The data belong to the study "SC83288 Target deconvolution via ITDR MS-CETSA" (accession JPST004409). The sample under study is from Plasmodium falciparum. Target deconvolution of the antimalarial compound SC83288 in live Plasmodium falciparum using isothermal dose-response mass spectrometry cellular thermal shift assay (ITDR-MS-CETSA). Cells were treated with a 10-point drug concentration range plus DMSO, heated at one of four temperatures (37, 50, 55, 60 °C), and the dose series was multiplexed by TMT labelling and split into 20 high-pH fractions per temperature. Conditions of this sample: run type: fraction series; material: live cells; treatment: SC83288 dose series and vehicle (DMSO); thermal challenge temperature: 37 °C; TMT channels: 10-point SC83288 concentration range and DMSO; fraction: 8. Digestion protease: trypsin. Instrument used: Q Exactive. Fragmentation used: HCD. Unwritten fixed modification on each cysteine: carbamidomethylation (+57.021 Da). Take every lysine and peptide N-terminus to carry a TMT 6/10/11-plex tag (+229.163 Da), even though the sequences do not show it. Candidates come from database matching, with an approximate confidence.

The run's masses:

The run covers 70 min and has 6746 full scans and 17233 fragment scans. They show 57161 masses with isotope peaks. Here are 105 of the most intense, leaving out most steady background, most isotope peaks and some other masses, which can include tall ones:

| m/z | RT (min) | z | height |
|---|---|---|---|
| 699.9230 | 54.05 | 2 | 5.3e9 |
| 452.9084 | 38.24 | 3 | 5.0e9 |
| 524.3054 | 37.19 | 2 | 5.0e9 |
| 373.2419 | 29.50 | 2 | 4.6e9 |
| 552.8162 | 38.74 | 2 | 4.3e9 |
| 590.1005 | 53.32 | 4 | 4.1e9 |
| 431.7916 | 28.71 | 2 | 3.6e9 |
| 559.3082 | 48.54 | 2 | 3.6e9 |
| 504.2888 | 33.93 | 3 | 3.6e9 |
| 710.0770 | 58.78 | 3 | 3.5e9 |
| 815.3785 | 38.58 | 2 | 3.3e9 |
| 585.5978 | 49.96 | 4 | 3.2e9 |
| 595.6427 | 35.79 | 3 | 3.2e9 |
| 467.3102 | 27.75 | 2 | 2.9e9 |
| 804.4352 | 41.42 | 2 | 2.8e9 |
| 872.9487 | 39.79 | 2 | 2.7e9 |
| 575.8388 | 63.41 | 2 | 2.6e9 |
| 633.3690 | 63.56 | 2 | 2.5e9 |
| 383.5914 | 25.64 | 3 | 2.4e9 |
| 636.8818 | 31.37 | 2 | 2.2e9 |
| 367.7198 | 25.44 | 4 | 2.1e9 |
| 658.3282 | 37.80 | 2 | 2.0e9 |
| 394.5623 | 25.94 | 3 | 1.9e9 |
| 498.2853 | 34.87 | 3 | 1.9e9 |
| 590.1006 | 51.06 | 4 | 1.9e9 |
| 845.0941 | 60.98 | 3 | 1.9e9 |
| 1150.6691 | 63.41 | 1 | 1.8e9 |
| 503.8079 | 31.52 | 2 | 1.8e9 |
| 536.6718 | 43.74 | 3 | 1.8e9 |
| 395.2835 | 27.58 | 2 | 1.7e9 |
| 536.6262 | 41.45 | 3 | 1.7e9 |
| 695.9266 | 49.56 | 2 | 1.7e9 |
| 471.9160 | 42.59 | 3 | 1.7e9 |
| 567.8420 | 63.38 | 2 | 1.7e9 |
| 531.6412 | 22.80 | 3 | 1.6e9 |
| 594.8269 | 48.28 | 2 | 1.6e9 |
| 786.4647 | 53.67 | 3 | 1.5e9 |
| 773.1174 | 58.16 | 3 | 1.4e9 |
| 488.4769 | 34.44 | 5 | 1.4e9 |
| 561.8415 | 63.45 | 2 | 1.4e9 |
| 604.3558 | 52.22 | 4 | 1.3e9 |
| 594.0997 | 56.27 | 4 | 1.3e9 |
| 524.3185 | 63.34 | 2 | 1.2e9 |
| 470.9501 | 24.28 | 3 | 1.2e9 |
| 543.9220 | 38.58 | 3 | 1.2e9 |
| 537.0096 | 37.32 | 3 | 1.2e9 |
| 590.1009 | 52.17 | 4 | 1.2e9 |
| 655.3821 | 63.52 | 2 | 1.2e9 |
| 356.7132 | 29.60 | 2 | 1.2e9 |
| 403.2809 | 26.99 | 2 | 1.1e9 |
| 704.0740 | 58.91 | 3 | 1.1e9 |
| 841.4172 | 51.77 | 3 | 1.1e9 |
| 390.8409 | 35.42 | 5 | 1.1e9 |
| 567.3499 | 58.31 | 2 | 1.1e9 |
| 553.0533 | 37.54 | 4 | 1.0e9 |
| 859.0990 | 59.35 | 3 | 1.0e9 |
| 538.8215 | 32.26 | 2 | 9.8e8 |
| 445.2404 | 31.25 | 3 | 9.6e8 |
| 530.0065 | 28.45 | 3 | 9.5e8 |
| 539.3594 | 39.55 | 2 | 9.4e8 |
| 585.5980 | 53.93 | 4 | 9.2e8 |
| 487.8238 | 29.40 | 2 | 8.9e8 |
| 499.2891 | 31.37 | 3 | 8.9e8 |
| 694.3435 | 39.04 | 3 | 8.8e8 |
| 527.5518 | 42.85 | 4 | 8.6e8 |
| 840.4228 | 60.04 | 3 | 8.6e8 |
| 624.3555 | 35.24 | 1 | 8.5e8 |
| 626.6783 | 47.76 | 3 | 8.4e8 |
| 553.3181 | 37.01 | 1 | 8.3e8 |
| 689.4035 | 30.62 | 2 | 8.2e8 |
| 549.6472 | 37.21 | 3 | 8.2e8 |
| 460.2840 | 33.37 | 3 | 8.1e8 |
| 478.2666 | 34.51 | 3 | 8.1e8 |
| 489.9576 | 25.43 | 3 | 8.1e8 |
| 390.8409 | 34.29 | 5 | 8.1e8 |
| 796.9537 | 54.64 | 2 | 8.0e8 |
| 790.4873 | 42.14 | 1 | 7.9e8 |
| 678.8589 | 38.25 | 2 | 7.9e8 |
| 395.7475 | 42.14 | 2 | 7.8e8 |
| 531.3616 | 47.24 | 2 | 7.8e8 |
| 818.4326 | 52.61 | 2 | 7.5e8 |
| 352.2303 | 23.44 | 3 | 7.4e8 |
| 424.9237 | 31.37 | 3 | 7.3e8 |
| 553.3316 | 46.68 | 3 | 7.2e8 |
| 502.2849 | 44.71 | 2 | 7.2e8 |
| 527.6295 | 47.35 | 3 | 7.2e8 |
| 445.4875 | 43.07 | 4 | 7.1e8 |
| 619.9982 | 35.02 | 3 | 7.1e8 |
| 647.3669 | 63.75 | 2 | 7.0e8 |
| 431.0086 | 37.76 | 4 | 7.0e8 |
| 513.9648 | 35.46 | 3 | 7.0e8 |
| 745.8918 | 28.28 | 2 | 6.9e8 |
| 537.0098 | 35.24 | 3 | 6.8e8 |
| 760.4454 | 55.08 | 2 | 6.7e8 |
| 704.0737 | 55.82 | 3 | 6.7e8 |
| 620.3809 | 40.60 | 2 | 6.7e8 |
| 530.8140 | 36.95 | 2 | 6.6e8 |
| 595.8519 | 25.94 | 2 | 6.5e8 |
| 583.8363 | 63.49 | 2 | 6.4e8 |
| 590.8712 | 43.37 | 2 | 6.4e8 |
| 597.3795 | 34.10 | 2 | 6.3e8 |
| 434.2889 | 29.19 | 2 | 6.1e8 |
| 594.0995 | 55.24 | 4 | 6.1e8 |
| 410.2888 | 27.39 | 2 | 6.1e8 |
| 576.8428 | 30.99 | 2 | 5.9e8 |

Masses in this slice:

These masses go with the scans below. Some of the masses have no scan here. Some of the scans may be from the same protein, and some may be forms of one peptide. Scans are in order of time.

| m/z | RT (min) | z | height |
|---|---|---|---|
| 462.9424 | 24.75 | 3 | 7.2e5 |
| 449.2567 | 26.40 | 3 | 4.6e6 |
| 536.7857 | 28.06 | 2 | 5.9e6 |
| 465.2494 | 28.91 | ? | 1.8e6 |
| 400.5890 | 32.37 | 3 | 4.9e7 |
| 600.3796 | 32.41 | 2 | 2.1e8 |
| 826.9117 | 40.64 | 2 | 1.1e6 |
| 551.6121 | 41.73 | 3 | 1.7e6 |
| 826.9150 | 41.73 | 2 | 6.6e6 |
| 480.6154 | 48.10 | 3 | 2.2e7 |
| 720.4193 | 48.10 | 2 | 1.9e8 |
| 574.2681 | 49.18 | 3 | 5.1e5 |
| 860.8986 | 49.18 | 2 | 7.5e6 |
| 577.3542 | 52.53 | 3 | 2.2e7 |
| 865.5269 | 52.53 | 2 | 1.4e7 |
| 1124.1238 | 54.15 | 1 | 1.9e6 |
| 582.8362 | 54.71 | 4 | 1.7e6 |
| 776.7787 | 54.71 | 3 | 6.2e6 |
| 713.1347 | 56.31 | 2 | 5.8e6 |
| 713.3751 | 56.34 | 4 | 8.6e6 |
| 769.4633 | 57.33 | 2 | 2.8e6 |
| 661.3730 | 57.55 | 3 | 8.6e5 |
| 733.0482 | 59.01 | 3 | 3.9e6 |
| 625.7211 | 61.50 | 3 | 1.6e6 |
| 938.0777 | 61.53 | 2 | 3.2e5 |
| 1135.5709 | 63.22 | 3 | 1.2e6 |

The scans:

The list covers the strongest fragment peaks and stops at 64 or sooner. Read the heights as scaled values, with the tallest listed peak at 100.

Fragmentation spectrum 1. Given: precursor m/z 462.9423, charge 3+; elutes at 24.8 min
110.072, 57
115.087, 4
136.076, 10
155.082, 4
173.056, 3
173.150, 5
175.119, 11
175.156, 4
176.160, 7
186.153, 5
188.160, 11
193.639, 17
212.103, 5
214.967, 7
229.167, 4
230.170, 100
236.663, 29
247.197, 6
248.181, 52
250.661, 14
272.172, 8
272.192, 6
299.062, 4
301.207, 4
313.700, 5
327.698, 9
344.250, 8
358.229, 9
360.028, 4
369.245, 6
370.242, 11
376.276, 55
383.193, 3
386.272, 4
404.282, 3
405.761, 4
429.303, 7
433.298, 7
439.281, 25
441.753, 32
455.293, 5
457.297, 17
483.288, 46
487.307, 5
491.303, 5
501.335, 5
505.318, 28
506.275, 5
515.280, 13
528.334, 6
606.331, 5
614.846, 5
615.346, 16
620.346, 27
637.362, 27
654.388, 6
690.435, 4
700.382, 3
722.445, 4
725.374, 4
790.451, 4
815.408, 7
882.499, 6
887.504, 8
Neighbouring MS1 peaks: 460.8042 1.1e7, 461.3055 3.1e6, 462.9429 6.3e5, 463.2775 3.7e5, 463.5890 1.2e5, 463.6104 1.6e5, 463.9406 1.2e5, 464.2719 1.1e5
Explained peaks: 193.639 b1++, 230.170 intact tag, 250.661 b2++, 327.698 b4++, 376.276 y1, 383.193 PGID internal, 386.272 b1, 441.753 b6++, 483.288 b2-NH3, 487.307 y2-H2O, 505.318 y2, 506.275 b7++, 620.346 y3, 637.362 b4-NH3, 654.388 b4, 790.451 y5, 882.499 b6, 887.504 y6
Plausible peptides:
1. RNPGIDQ[Deamidated]K, high, 99%
Source protein: Serine hydroxymethyltransferase (SHMT, Q8I566)

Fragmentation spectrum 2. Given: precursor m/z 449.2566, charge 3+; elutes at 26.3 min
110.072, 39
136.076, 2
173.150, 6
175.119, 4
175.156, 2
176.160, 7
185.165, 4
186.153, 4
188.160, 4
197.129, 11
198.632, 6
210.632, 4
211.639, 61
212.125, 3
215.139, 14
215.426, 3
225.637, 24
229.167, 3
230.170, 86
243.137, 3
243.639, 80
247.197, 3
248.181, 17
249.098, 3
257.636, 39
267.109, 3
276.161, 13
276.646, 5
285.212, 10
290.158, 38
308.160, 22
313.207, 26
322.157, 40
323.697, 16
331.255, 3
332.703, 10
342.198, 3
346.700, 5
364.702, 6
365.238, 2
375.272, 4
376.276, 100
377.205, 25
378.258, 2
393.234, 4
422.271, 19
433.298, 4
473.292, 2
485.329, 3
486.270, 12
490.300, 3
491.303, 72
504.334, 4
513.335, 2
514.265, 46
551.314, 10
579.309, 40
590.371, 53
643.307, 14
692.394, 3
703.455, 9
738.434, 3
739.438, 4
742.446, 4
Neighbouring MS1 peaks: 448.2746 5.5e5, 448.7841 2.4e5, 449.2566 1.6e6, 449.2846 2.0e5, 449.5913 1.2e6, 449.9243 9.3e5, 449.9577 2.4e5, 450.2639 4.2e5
Explained peaks: 110.072 immonium H, 230.170 intact tag, 249.098 HE-H2O internal, 257.636 b2++, 267.109 HE internal, 322.157 b3++, 376.276 y1, 377.205 b1, 473.292 y2-H2O, 486.270 a2, 491.303 y2, 514.265 b2, 579.309 b3-CH4SO, 590.371 y3, 643.307 b3, 692.394 b4-CH4SO, 703.455 y4
Plausible peptides:
1. M[Oxidation]HEIVDK, high, 99%
Source protein: Haloacid dehalogenase-like hydrolase (PF3D7_1033400, Q8IJ74)

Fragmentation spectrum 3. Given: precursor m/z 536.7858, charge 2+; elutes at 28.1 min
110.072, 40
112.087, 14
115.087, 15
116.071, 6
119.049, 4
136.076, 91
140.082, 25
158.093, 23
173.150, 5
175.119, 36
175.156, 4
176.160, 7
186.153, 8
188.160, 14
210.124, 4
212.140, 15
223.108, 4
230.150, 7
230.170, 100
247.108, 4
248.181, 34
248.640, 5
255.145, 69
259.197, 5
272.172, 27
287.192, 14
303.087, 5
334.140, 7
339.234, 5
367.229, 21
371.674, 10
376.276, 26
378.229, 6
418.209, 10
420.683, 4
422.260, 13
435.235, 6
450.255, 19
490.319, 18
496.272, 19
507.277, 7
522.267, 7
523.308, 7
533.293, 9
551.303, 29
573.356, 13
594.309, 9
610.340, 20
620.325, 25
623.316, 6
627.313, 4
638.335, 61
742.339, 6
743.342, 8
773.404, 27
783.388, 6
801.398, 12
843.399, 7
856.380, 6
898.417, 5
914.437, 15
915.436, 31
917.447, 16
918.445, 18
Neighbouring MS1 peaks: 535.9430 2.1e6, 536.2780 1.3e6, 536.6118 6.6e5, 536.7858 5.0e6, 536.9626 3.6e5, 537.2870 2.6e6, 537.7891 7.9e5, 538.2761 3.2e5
Explained peaks: 112.087 immonium R-NH3, 136.076 immonium Y, 158.093 y1-NH3, 175.119 y1, 230.170 intact tag, 255.145 y2-NH3, 259.197 a1, 272.172 y2, 287.192 b1, 418.209 y3-NH3, 422.260 a2, 435.235 y3, 450.255 b2, 522.267 y4, 523.308 a3, 533.293 b3-H2O, 551.303 b3, 610.340 a4, 620.325 b4-H2O, 623.316 y5, 638.335 b4, 773.404 a5, 783.388 b5-H2O, 801.398 b5
Plausible peptides:
1. GYTSYPR, high, 99%
Source protein: Serine hydroxymethyltransferase (SHMT, Q8I566)

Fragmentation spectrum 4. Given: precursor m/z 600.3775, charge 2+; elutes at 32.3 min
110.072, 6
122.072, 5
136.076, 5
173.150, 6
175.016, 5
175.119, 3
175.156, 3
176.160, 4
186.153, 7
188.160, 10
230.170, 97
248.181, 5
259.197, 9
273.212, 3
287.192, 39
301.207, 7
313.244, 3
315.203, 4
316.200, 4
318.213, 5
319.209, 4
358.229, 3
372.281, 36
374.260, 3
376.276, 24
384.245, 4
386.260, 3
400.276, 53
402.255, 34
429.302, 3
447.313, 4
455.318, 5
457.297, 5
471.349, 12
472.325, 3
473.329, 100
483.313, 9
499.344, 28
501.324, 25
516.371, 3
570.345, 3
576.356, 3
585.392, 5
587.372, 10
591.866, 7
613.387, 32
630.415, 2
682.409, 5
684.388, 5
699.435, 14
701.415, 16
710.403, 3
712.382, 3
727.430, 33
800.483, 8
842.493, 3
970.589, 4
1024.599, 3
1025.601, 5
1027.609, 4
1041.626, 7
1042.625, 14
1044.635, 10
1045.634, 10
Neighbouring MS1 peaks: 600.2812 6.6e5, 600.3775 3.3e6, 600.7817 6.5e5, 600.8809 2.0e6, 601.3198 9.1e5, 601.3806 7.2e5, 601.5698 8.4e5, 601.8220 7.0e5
Explained peaks: 230.170 intact tag, 259.197 a1, 287.192 b1, 372.281 a2, 376.276 y1, 400.276 b2, 455.318 y2-H2O, 471.349 a3, 473.329 y2, 499.344 b3, 570.345 y3-NH3, 585.392 a4, 587.372 y3, 591.866 p-NH3++, 613.387 b4, 684.388 y4-NH3, 699.435 a5, 701.415 y4, 710.403 b5-NH3, 727.430 b5, 800.483 y5
Plausible peptides:
1. GLVNNPK, high, 99%
Source protein: Serine hydroxymethyltransferase (SHMT, Q8I566)

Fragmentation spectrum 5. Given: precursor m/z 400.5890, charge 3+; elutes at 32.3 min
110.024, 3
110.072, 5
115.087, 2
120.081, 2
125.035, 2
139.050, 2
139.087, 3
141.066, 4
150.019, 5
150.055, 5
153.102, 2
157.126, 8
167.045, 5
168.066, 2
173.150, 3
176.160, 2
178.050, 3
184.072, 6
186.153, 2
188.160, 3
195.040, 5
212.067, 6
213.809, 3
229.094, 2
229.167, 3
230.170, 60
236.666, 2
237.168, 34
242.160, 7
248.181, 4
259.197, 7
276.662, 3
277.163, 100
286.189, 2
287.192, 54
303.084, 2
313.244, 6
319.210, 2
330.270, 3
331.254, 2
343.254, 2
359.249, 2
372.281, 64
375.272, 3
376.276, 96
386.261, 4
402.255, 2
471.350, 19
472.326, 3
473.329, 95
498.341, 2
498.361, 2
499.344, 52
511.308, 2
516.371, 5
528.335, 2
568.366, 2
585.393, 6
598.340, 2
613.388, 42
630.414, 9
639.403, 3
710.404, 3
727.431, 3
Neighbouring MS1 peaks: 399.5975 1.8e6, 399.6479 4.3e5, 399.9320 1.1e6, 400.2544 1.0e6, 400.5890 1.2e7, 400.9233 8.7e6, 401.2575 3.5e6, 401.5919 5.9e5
The same neutral mass as scan 4, at another charge and at about the same time. The peaks in common include that scan's b1, b3, b4, b5, y1 and y2.
Explained peaks: 229.094 NN internal, 230.170 intact tag, 237.168 y2++, 259.197 a1, 287.192 b1, 359.249 y1-NH3, 372.281 a2, 376.276 y1, 471.350 a3, 473.329 y2, 499.344 b3, 585.393 a4, 613.388 b4, 710.404 b5-NH3, 727.431 b5
Plausible peptides:
1. GLVNNPK, fairly high, 85%
Source protein: Serine hydroxymethyltransferase (SHMT, Q8I566)

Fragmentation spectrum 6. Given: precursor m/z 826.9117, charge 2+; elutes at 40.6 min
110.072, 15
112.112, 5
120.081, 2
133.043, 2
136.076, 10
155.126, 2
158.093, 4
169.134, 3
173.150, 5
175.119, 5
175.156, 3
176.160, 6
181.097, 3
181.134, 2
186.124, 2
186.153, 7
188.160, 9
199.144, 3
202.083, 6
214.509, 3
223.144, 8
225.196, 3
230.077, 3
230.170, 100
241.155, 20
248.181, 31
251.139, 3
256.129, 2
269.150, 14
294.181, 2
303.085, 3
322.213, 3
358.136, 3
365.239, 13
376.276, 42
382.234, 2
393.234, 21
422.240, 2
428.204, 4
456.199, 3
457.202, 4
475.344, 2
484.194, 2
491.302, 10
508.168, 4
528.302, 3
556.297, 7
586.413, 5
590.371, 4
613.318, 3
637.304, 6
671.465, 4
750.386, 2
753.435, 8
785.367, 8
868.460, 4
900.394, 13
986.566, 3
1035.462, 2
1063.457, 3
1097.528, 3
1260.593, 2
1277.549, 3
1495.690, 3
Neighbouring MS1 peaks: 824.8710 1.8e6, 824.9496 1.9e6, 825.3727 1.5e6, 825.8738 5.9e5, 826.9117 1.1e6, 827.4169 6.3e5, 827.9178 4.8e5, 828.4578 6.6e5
Explained peaks: 136.076 immonium Y, 230.077 GGN[Deamidated] internal, 230.170 intact tag, 365.239 a1, 376.276 y1, 393.234 b1, 491.302 y2, 528.302 a2, 556.297 b2, 590.371 y3, 613.318 b3, 753.435 y4, 785.367 b5, 868.460 y5, 900.394 b6, 1035.462 a7, 1063.457 b7, 1097.528 y8, 1260.593 y9, 1277.549 b9
Plausible peptides:
1. YYGGN[Deamidated]DYVDK, high, 98%
Source protein: Serine hydroxymethyltransferase (SHMT, Q8I566)

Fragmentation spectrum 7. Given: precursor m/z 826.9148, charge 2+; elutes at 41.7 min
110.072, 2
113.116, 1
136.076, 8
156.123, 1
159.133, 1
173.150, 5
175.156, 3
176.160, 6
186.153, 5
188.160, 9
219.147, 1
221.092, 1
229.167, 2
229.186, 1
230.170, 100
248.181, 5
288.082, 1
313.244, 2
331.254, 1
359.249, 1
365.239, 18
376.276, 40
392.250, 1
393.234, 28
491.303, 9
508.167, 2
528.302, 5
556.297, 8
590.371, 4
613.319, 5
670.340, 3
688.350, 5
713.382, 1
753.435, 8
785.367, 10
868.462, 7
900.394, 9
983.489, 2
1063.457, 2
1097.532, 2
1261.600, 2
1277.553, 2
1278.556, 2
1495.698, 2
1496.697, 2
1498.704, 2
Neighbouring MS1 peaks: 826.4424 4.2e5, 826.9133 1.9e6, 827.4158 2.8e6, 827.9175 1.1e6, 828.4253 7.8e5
Same precursor as scan 6. Recurring here: that scan's b7, b9, y1, y2, y3, y4, y5 and y8.
Explained peaks: 136.076 immonium Y, 221.092 YG internal, 230.170 intact tag, 288.082 GN[Deamidated]D internal, 359.249 y1-NH3, 365.239 a1, 376.276 y1, 393.234 b1, 491.303 y2, 528.302 a2, 556.297 b2, 590.371 y3, 613.319 b3, 670.340 b4, 753.435 y4, 785.367 b5, 868.462 y5, 900.394 b6, 983.489 y6, 1063.457 b7, 1097.532 y8, 1277.553 b9, 1278.556 b9 13C
Plausible peptides:
1. YYGGN[Deamidated]DYVDK, high, 99%
Source protein: Serine hydroxymethyltransferase (SHMT, Q8I566)

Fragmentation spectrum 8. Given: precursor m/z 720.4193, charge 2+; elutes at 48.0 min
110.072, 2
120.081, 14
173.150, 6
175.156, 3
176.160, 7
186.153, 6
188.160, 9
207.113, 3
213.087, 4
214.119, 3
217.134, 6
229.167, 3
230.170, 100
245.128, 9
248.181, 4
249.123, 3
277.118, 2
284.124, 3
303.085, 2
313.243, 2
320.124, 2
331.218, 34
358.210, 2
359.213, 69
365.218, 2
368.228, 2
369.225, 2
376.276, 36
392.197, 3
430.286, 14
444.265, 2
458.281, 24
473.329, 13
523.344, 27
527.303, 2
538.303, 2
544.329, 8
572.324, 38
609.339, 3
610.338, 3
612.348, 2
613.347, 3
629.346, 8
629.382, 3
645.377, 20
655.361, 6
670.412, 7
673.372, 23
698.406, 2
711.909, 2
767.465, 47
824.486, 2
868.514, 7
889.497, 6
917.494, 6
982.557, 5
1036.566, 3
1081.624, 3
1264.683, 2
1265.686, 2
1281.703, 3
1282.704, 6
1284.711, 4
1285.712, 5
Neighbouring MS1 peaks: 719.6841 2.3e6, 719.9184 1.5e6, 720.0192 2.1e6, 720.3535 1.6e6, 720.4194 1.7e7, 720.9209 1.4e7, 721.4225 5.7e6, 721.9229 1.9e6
Explained peaks: 120.081 immonium F, 214.119 VN internal, 217.134 PF-CO internal, 230.170 intact tag, 245.128 PF internal, 331.218 a1, 359.213 b1, 376.276 y1, 392.197 PFF internal, 430.286 a2, 458.281 b2, 523.344 y2, 544.329 a3, 572.324 b3, 645.377 a4, 655.361 b4-H2O, 670.412 y3, 673.372 b4, 711.909 p-NH3++, 767.465 y4, 868.514 y5, 889.497 a6, 917.494 b6, 982.557 y6, 1081.624 y7
Plausible peptides:
1. EVNTPFFK, high, 99%
Source protein: Serine hydroxymethyltransferase (SHMT, Q8I566)

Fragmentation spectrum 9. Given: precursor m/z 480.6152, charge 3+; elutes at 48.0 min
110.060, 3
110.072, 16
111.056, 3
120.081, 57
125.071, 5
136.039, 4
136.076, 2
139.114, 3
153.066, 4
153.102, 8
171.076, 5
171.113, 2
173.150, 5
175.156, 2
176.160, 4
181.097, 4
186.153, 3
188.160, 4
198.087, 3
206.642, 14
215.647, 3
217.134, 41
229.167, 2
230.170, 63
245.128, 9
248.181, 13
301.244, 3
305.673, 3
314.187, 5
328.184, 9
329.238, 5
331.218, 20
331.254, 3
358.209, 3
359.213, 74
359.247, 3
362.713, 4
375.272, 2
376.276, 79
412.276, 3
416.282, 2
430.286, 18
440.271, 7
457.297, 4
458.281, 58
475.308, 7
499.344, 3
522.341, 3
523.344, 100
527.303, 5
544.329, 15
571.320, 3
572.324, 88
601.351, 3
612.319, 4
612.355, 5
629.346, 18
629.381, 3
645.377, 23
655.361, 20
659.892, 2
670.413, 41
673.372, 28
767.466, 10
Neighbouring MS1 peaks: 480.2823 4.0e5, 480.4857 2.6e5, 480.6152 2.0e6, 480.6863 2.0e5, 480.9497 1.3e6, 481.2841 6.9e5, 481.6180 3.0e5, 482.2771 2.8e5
Same neutral mass as scan 8, in a different charge state and at about the same time. The peaks in common include that scan's b1, b2, b3, b4, y1, y2, y3 and y4.
Explained peaks: 120.081 immonium F, 217.134 PF-CO internal, 230.170 intact tag, 245.128 PF internal, 331.218 a1, 359.213 b1, 359.247 y1-NH3, 376.276 y1, 430.286 a2, 440.271 b2-H2O, 458.281 b2, 523.344 y2, 544.329 a3, 572.324 b3, 645.377 a4, 655.361 b4-H2O, 670.413 y3, 673.372 b4, 767.466 y4
Plausible peptides:
1. EVNTPFFK, high, 99%
Source protein: Serine hydroxymethyltransferase (SHMT, Q8I566)

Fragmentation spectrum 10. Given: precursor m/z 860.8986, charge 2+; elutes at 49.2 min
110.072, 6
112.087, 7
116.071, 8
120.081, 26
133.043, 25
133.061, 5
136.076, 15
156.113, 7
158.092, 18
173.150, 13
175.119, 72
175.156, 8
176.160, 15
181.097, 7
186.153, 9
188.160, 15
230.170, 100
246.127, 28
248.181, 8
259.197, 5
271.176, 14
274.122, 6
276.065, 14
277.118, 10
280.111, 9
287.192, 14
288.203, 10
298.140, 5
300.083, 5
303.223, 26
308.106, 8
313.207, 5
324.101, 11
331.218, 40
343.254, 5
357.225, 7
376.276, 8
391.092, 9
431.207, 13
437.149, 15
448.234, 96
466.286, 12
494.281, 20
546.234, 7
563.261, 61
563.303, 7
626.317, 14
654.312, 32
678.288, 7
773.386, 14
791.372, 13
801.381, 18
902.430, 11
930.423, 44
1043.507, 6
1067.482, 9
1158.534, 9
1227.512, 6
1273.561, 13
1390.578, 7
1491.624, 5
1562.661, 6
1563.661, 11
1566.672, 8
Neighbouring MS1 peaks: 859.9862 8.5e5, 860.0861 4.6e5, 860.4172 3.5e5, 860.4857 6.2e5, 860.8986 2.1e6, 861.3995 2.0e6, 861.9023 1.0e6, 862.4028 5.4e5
Explained peaks: 112.087 immonium R-NH3, 120.081 immonium F, 133.043 immonium C(cam), 136.076 immonium Y, 158.092 y1-NH3, 175.119 y1, 230.170 intact tag, 246.127 CI-CO internal, 271.176 y2-NH3, 274.122 CI internal, 276.065 DC internal, 277.118 FE internal, 280.111 CF-CO internal, 288.203 y2, 303.223 a1, 308.106 CF internal, 324.101 YC internal, 331.218 b1, 391.092 N[Deamidated]DC internal, 431.207 y3-NH3, 437.149 CFE internal, 448.234 y3, 466.286 a2, 494.281 b2, 546.234 y4-NH3, 563.261 y4, 626.317 a3, 654.312 b3, 678.288 y5, 773.386 a4, 791.372 y6, 801.381 b4, 902.430 a5, 930.423 b5, 1043.507 b6, 1067.482 y8, 1158.534 b7, 1227.512 y9, 1273.561 b8, 1390.578 y10
Plausible peptides:
1. TYCFEIN[Deamidated]DCIR, high, 99%
Source protein: Haloacid dehalogenase-like hydrolase (PF3D7_1033400, Q8IJ74)

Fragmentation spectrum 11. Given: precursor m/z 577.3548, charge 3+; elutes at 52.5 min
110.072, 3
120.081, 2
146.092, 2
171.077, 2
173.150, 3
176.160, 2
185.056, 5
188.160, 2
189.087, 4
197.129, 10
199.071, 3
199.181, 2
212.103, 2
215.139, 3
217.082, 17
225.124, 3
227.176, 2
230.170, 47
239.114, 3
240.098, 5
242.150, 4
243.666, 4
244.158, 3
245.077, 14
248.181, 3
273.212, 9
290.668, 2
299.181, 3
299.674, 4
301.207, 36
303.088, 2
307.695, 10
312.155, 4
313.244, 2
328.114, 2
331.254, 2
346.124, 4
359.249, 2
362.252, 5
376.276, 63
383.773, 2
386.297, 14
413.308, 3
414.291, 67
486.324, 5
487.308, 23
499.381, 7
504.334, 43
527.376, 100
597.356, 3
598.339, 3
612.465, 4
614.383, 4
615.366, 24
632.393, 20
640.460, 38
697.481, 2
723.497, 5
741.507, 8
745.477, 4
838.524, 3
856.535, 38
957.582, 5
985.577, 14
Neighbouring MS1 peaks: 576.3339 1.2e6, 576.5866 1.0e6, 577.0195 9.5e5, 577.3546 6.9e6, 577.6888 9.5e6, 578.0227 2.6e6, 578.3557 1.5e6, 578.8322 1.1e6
Explained peaks: 189.087 TD-CO internal, 197.129 LT-H2O internal, 199.071 TD-H2O internal, 199.181 IL-CO internal, 215.139 LT internal, 217.082 TD internal, 227.176 IL internal, 230.170 intact tag, 242.150 LQ internal, 244.158 y2-NH3++, 245.077 DE internal, 273.212 a1, 301.207 b1, 328.114 TDE-H2O internal, 346.124 TDE internal, 359.249 y1-NH3, 376.276 y1, 386.297 a2, 414.291 b2, 486.324 y2-H2O, 487.308 y2-NH3, 499.381 a3, 504.334 y2, 527.376 b3, 612.465 a4, 614.383 y3-H2O, 615.366 y3-NH3, 632.393 y3, 640.460 b4, 723.497 b5-H2O, 741.507 b5, 745.477 y4, 838.524 b6-H2O, 856.535 b6, 957.582 a7, 985.577 b7
Plausible peptides:
1. AILLTDELQQK, high, 99%
Source protein: Serine hydroxymethyltransferase (SHMT, Q8I566)

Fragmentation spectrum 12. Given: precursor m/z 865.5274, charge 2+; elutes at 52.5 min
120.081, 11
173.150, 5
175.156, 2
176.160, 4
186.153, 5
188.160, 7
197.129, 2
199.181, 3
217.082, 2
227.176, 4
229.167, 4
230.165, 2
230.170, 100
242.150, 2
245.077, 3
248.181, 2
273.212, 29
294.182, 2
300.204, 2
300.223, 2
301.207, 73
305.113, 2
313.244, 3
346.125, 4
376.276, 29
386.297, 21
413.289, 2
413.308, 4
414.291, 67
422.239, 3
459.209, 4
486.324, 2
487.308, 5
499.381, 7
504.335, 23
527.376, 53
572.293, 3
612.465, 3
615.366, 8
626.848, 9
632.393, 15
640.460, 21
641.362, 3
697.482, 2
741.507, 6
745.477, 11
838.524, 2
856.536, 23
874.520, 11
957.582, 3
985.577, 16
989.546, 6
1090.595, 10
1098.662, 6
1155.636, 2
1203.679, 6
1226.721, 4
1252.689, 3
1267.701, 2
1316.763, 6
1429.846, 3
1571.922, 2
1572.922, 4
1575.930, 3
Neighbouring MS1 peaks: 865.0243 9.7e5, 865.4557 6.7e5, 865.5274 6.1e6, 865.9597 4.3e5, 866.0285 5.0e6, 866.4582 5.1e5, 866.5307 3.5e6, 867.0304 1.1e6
Same neutral mass as scan 11, in a different charge state and at about the same time. Shared peaks include that scan's b4, b5, b6, b7, y1, y2, y3 and y4.
Explained peaks: 199.181 IL-CO internal, 217.082 TD internal, 227.176 IL internal, 230.170 intact tag, 242.150 LQ internal, 245.077 DE internal, 273.212 a1, 301.207 b1, 346.125 TDE internal, 376.276 y1, 386.297 a2, 414.291 b2, 459.209 LTDE internal, 486.324 y2-H2O, 487.308 y2-NH3, 499.381 a3, 504.335 y2, 527.376 b3, 612.465 a4, 615.366 y3-NH3, 632.393 y3, 640.460 b4, 741.507 b5, 745.477 y4, 838.524 b6-H2O, 856.536 b6, 874.520 y5, 957.582 a7, 985.577 b7, 989.546 y6, 1090.595 y7, 1098.662 b8, 1203.679 y8, 1226.721 b9, 1316.763 y9, 1429.846 y10
Plausible peptides:
1. AILLTDELQQK, high, 99%
Source protein: Serine hydroxymethyltransferase (SHMT, Q8I566)

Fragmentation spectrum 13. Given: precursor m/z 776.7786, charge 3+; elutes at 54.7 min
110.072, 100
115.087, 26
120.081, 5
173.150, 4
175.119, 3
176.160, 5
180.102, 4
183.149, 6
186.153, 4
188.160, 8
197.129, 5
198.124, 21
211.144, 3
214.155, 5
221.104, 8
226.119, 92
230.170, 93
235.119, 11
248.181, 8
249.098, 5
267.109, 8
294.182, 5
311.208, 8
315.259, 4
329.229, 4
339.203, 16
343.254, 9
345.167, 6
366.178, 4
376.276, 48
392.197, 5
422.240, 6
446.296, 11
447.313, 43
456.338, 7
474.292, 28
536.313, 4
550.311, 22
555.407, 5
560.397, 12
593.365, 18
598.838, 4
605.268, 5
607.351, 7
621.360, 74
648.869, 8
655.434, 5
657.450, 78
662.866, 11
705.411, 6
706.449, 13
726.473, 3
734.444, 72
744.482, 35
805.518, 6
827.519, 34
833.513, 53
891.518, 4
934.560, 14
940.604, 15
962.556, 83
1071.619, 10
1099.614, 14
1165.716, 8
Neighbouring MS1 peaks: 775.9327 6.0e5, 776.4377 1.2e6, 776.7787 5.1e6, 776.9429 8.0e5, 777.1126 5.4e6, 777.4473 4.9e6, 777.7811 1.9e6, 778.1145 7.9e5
Explained peaks: 110.072 immonium H, 120.081 immonium F, 183.149 PL-CO internal, 198.124 PQ-CO internal, 211.144 PL internal, 226.119 PQ internal, 230.170 intact tag, 235.119 HP internal, 249.098 EH-H2O internal, 267.109 EH internal, 329.229 y4++, 339.203 PQI internal, 366.178 VEH internal, 376.276 y1, 446.296 a2, 447.313 y2, 474.292 b2, 550.311 b7++, 560.397 y3, 593.365 a3, 598.838 b8++, 621.360 b3, 657.450 y4, 662.866 b9++, 706.449 a4, 726.473 y5-H2O, 734.444 b4, 744.482 y5, 805.518 a5, 827.519 y6-CH4SO, 833.513 b5, 891.518 y6, 934.560 a6, 940.604 y7-CH4SO, 962.556 b6, 1071.619 a7, 1099.614 b7, 1165.716 y9-CH4SO
Plausible peptides:
1. PFFIVEHPQIM[Oxidation]SPLAK, high, 99%
Source protein: Lysine--tRNA ligase (PF3D7_1350100, Q8IDJ8)

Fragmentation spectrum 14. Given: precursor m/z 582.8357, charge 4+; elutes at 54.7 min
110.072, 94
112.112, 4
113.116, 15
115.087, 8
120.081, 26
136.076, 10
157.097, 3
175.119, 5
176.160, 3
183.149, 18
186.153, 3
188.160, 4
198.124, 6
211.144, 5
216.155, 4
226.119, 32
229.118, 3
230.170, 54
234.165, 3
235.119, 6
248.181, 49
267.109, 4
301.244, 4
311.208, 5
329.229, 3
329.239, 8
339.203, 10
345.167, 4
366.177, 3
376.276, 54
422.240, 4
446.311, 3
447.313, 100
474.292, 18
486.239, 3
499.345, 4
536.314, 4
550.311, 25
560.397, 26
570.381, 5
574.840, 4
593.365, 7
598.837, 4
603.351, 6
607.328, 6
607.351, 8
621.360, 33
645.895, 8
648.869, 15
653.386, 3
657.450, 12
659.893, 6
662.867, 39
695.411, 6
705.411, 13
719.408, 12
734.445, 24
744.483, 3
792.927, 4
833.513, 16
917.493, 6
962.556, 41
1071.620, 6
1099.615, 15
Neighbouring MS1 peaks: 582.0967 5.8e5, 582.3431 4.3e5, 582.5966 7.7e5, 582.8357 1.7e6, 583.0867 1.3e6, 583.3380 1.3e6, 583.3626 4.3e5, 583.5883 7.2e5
Same neutral mass as scan 13, at another charge and at about the same time. The peaks in common include that scan's b8++, b9++, y1, y2, y3, y4, y4++ and y5.
Explained peaks: 110.072 immonium H, 120.081 immonium F, 183.149 PL-CO internal, 198.124 PQ-CO internal, 211.144 PL internal, 226.119 PQ internal, 229.118 VE internal, 230.170 intact tag, 235.119 HP internal, 267.109 EH internal, 329.229 y4++, 339.203 PQI internal, 366.177 VEH internal, 376.276 y1, 447.313 y2, 474.292 b2, 486.239 PQIM[Oxidation] internal, 550.311 b7++, 560.397 y3, 593.365 a3, 598.837 b8++, 603.351 b3-H2O, 621.360 b3, 657.450 y4, 662.867 b9++, 719.408 b10++, 734.445 b4, 744.483 y5, 792.927 b11++, 833.513 b5, 962.556 b6, 1071.620 a7, 1099.615 b7
Plausible peptides:
1. PFFIVEHPQIM[Oxidation]SPLAK, high, 99%
Source protein: Lysine--tRNA ligase (PF3D7_1350100, Q8IDJ8)

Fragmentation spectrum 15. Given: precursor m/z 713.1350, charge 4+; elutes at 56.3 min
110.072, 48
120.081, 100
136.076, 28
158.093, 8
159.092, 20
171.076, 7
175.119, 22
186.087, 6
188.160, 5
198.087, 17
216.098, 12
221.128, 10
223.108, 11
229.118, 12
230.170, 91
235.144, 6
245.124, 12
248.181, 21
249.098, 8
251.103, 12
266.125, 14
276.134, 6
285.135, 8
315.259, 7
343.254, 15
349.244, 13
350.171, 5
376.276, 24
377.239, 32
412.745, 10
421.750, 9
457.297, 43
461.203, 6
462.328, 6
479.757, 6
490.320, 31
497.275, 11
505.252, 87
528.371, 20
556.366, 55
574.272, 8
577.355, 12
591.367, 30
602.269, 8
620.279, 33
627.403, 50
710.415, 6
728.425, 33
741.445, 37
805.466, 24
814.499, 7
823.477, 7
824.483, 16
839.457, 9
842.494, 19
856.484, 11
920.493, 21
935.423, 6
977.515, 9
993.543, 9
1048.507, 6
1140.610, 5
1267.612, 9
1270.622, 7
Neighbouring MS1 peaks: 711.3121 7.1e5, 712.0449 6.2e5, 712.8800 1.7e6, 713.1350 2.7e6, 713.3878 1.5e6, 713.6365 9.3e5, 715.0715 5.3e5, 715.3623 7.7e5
Explained peaks: 110.072 immonium H, 120.081 immonium F, 136.076 immonium Y, 158.093 AN-CO internal, 186.087 AN internal, 198.087 NT-H2O internal, 216.098 NT internal, 223.108 SY-CO internal, 229.118 VE internal, 230.170 intact tag, 251.103 SY internal, 266.125 HQ internal, 276.134 FQ internal, 285.135 FH internal, 315.259 a1, 343.254 b1, 350.171 SYV internal, 376.276 y1, 457.297 b2, 490.320 y2, 497.275 y6++, 528.371 a3, 556.366 b3, 591.367 y3, 627.403 b4, 710.415 y4-H2O, 728.425 y4, 741.445 b5, 814.499 a6, 824.483 b6-H2O, 839.457 y5-NH3, 842.494 b6, 856.484 y5, 993.543 y6, 1140.610 y7
Plausible peptides:
1. INVANTFQSYVELFHQHTNK with an M+1 precursor, high, 99%
Source protein: Haloacid dehalogenase-like hydrolase (PF3D7_1033400, Q8IJ74)

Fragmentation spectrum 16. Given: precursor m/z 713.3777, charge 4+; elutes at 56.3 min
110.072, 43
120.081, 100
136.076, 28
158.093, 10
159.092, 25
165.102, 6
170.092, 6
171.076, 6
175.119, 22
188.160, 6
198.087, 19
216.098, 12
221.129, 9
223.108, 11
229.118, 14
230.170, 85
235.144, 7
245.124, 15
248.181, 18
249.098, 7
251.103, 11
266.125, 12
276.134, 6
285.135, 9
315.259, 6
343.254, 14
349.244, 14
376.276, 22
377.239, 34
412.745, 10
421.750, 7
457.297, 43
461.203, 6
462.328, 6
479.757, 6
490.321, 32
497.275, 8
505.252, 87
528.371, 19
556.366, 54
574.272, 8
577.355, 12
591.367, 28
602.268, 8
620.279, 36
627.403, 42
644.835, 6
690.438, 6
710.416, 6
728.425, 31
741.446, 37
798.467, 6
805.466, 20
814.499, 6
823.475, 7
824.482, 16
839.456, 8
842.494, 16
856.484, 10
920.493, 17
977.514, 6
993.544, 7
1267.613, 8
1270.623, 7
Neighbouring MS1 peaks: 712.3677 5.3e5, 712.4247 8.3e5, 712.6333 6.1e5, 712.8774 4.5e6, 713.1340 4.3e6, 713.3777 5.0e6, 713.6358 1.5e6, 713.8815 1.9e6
Explained peaks: 110.072 immonium H, 120.081 immonium F, 136.076 immonium Y, 198.087 NT-H2O internal, 216.098 NT internal, 223.108 SY-CO internal, 229.118 VE internal, 230.170 intact tag, 251.103 SY internal, 266.125 HQ internal, 285.135 FH internal, 315.259 a1, 343.254 b1, 376.276 y1, 457.297 b2, 490.321 y2, 497.275 y6++, 528.371 a3, 556.366 b3, 591.367 y3, 627.403 b4, 710.416 y4-H2O, 728.425 y4, 741.446 b5, 814.499 a6, 824.482 b6-H2O, 839.456 y5-NH3, 842.494 b6, 856.484 y5, 993.544 y6
Plausible peptides:
1. INVANTFQ[Deamidated]SYVELFHQHTNK with an M+1 precursor, very low, 35%
Source protein: Haloacid dehalogenase-like hydrolase (PF3D7_1033400, Q8IJ74), if the peptide is right

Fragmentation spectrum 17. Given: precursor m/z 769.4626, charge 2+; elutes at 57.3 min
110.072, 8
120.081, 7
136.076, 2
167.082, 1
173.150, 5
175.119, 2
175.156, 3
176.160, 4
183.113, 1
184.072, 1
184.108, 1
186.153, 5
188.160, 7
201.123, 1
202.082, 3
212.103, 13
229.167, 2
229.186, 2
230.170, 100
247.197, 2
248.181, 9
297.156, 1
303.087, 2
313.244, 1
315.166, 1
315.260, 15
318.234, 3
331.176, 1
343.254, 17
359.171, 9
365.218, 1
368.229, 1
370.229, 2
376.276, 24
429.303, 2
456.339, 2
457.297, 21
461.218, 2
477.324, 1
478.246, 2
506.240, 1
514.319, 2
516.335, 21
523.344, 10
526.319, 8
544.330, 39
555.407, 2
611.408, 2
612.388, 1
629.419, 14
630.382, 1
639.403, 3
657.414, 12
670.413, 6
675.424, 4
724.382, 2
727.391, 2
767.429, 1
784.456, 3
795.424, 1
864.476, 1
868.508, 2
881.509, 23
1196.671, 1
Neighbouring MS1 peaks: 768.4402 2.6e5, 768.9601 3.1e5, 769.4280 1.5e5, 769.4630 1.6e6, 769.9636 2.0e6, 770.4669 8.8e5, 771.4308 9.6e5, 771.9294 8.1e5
Explained peaks: 120.081 immonium F, 183.113 SI-H2O internal, 184.072 NS-H2O internal, 184.108 PN-CO internal, 201.123 SI internal, 202.082 NS internal, 212.103 PN internal, 230.170 intact tag, 297.156 NSI-H2O internal, 315.166 NSI internal, 315.260 a1, 343.254 b1, 359.171 PNF internal, 376.276 y1, 429.303 a2, 457.297 b2, 506.240 PNFF internal, 516.335 a3, 523.344 y2, 526.319 b3-H2O, 544.330 b3, 629.419 a4, 639.403 b4-H2O, 657.414 b4, 670.413 y3, 767.429 y4-NH3, 784.456 y4, 864.476 y5-NH3, 868.508 b6, 881.509 y5
Plausible peptides:
1. INSIPNFFK, high, 99%
Source protein: Translation initiation factor eIF2B subunit gamma (PF3D7_1326400, A0A5K1K977)

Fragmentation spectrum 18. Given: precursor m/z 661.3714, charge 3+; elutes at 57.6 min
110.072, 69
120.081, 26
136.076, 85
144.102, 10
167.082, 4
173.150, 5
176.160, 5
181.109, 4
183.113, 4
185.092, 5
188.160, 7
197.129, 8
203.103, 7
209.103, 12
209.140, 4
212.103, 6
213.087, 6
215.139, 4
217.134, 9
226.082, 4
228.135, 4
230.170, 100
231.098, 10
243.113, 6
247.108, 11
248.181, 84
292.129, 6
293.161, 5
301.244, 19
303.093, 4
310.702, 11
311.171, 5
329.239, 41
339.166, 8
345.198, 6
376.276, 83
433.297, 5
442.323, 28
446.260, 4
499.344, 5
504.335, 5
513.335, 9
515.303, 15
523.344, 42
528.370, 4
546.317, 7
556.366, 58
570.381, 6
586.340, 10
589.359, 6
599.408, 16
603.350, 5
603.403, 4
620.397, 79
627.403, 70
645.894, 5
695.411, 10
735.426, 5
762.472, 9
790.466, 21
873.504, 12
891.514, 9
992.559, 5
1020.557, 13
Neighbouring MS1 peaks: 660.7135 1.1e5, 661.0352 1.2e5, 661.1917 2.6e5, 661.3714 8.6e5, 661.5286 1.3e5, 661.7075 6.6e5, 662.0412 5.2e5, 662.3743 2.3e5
Explained peaks: 120.081 immonium F, 136.076 immonium Y, 185.092 DP-CO internal, 203.103 TE-CO internal, 213.087 DP internal, 228.135 LN internal, 230.170 intact tag, 231.098 TE internal, 301.244 a1, 310.702 y3++, 329.239 b1, 376.276 y1, 442.323 b2, 523.344 y2, 528.370 a3, 556.366 b3, 599.408 a4, 620.397 y3, 627.403 b4, 735.426 y4, 762.472 a5, 790.466 b5, 873.504 b6-H2O, 891.514 b6, 992.559 a7, 1020.557 b7
Plausible peptides:
1. VLNAYTELNDPFK, high, 99%
Source protein: Lysine--tRNA ligase (PF3D7_1350100, Q8IDJ8)

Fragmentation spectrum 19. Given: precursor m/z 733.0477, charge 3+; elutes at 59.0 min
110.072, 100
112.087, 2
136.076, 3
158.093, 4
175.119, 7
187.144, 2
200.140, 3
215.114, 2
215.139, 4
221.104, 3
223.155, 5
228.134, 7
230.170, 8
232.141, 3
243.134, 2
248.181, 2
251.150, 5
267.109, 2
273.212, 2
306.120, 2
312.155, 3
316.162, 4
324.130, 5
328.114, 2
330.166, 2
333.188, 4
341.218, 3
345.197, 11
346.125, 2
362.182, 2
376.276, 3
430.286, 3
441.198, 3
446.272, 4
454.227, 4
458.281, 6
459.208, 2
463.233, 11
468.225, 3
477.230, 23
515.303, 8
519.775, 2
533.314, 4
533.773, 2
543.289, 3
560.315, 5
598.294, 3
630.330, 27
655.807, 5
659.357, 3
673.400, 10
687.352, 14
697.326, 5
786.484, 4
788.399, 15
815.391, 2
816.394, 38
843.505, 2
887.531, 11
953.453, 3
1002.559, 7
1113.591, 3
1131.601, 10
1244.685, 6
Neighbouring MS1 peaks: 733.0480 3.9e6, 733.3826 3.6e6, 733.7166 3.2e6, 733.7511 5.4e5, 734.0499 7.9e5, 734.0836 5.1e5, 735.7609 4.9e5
Explained peaks: 110.072 immonium H, 112.087 immonium R-NH3, 158.093 y1-NH3, 175.119 y1, 187.144 TI-CO internal, 200.140 LN-CO internal, 215.114 y2-NH3, 215.139 TI internal, 223.155 HL-CO internal, 228.134 LN internal, 230.170 intact tag, 232.141 y2, 243.134 LE internal, 251.150 HL internal, 267.109 EH internal, 306.120 GEH-H2O internal, 312.155 DTI-H2O internal, 316.162 y3-NH3, 324.130 GEH internal, 328.114 EDT-H2O internal, 330.166 DTI internal, 333.188 y3, 341.218 ILN internal, 345.197 b1, 346.125 EDT internal, 430.286 a2, 446.272 y4, 458.281 b2, 459.208 LEDT internal, 468.225 b7-H2O++, 477.230 b7++, 515.303 b3, 533.773 b8++, 543.289 y5-NH3, 560.315 y5, 598.294 b9++, 630.330 b4, 655.807 b10++, 659.357 a5, 673.400 y6, 687.352 b5, 697.326 b11-H2O++, 786.484 y7, 788.399 a6, 816.394 b6, 887.531 y8, 953.453 b7, 1002.559 y9, 1113.591 y10-H2O, 1131.601 y10, 1244.685 y11
Plausible peptides:
1. DLGN[Deamidated]GEHLEDTILNITGR, high, 99%
Source protein: Lysine--tRNA ligase (PF3D7_1350100, Q8IDJ8)

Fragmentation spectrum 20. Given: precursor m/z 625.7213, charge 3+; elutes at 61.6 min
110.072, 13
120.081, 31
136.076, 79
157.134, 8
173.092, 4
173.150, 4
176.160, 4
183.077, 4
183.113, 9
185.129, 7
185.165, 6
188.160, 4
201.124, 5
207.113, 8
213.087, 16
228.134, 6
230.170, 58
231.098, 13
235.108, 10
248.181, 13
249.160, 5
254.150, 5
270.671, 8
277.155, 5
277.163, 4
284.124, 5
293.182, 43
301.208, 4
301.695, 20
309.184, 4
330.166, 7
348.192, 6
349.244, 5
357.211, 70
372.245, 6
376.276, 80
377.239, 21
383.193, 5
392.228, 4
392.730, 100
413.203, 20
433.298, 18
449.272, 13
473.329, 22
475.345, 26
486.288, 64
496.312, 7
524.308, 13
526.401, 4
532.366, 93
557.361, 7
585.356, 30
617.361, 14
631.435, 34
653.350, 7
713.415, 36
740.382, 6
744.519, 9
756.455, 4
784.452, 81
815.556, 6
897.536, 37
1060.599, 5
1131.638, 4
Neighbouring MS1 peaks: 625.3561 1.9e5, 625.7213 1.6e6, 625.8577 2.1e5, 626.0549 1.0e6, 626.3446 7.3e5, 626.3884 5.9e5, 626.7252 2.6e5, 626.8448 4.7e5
Explained peaks: 136.076 immonium Y, 157.134 AL-CO internal, 185.129 AL internal, 207.113 YA-CO internal, 228.134 VQ internal, 230.170 intact tag, 235.108 YA internal, 249.160 LY-CO internal, 277.155 LY internal, 301.208 b1, 348.192 ALY internal, 372.245 b2, 376.276 y1, 475.345 y2, 486.288 b3, 532.366 y3, 557.361 a4, 585.356 b4, 631.435 y4, 713.415 b5, 744.519 y5, 756.455 a6, 784.452 b6, 815.556 y6, 897.536 b7, 1060.599 b8, 1131.638 b9
Plausible peptides:
1. AANVQALYALVGVK, high, 99%
Source protein: Serine hydroxymethyltransferase (SHMT, Q8I566)

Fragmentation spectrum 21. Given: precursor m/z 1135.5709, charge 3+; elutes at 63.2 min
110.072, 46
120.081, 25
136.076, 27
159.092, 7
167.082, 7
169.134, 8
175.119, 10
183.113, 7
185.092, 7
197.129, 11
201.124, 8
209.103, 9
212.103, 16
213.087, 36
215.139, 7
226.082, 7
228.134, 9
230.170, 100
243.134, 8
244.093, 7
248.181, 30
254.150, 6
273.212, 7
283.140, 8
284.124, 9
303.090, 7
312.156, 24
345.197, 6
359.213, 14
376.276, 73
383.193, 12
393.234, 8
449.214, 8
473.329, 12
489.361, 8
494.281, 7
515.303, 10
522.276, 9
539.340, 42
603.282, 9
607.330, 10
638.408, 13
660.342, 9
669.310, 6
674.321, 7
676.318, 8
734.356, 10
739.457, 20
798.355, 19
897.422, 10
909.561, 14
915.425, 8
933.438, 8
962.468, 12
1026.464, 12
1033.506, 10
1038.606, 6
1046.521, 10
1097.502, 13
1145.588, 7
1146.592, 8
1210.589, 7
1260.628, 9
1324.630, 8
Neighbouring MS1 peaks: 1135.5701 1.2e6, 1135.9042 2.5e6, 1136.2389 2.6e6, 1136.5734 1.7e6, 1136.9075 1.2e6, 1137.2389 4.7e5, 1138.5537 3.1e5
Explained peaks: 136.076 immonium Y, 230.170 intact tag, 312.156 PDV internal, 359.213 b1, 376.276 y1, 494.281 a2, 522.276 b2, 539.340 y2, 638.408 y3, 669.310 b3, 734.356 b4-CH4SO, 739.457 y4, 798.355 b4, 897.422 b5, 909.561 y6, 962.468 b6-CH4SO, 1026.464 b6, 1033.506 b7-CH4SO, 1038.606 y7, 1097.502 b7, 1145.588 y18-H2O++, 1146.592 b8-CH4SO, 1210.589 b8, 1260.628 b9-CH4SO, 1324.630 b9
Plausible peptides:
1. EYM[Oxidation]EVEALNPDVIEDNM[Oxidation]LEGLTVYK, high, 98%
Source protein: Haloacid dehalogenase-like hydrolase (PF3D7_1033400, Q8IJ74)

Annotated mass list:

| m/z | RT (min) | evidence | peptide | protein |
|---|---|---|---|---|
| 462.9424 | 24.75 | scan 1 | RNPGIDQ[Deamidated]K | SHMT |
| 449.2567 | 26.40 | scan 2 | M[Oxidation]HEIVDK | Haloacid dehalogenase-like hydrolase (Q8IJ74) |
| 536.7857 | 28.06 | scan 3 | GYTSYPR | SHMT |
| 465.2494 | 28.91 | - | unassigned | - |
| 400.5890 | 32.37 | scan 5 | GLVNNPK | SHMT |
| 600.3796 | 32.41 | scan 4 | GLVNNPK | SHMT |
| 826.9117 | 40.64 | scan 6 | YYGGN[Deamidated]DYVDK | SHMT |
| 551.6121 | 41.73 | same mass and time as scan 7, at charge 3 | YYGGN[Deamidated]DYVDK | SHMT |
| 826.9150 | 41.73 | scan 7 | YYGGN[Deamidated]DYVDK | SHMT |
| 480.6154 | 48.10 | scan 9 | EVNTPFFK | SHMT |
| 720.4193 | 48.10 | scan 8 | EVNTPFFK | SHMT |
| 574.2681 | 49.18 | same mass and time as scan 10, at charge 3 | TYCFEIN[Deamidated]DCIR | Haloacid dehalogenase-like hydrolase (Q8IJ74) |
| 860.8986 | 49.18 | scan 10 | TYCFEIN[Deamidated]DCIR | Haloacid dehalogenase-like hydrolase (Q8IJ74) |
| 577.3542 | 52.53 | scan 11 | AILLTDELQQK | SHMT |
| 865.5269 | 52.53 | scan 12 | AILLTDELQQK | SHMT |
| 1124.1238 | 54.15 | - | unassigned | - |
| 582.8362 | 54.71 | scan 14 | PFFIVEHPQIM[Oxidation]SPLAK | Lysine--tRNA ligase (Q8IDJ8) |
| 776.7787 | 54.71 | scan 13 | PFFIVEHPQIM[Oxidation]SPLAK | Lysine--tRNA ligase (Q8IDJ8) |
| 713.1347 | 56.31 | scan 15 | INVANTFQSYVELFHQHTNK with an M+1 precursor | Haloacid dehalogenase-like hydrolase (Q8IJ74) |
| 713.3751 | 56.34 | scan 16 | INVANTFQ[Deamidated]SYVELFHQHTNK with an M+1 precursor (only a guess) | Haloacid dehalogenase-like hydrolase (Q8IJ74), if the peptide is right |
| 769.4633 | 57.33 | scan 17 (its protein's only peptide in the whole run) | INSIPNFFK | Translation initiation factor eIF2B subunit gamma (A0A5K1K977) (rests on one peptide) |
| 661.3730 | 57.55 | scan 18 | VLNAYTELNDPFK | Lysine--tRNA ligase (Q8IDJ8) |
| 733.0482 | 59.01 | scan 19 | DLGN[Deamidated]GEHLEDTILNITGR | Lysine--tRNA ligase (Q8IDJ8) |
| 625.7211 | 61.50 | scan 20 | AANVQALYALVGVK | SHMT |
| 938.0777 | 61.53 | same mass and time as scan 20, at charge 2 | AANVQALYALVGVK | SHMT |
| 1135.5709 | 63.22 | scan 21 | EYM[Oxidation]EVEALNPDVIEDNM[Oxidation]LEGLTVYK | Haloacid dehalogenase-like hydrolase (Q8IJ74) |

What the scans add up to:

- Scans 1, 3, 4, 5, 6, 7, 8, 9, 11, 12 and 20: 7 peptides of Serine hydroxymethyltransferase (SHMT, Q8I566). These scans cover residues 63-72, 103-116, 181-187, 253-260, 287-294, 397-407 and 418-424 of its 442 residues.
- Scans 2, 10, 15 and 21: 4 peptides of Haloacid dehalogenase-like hydrolase (PF3D7_1033400, Q8IJ74). These scans cover residues 1-7, 136-171 and 196-215 of its 288 residues. Scan 16 may belong here too.
- Scans 13, 14, 18 and 19: 3 peptides of Lysine--tRNA ligase (PF3D7_1350100, Q8IDJ8). These scans cover residues 121-138, 465-480 and 501-513 of its 583 residues.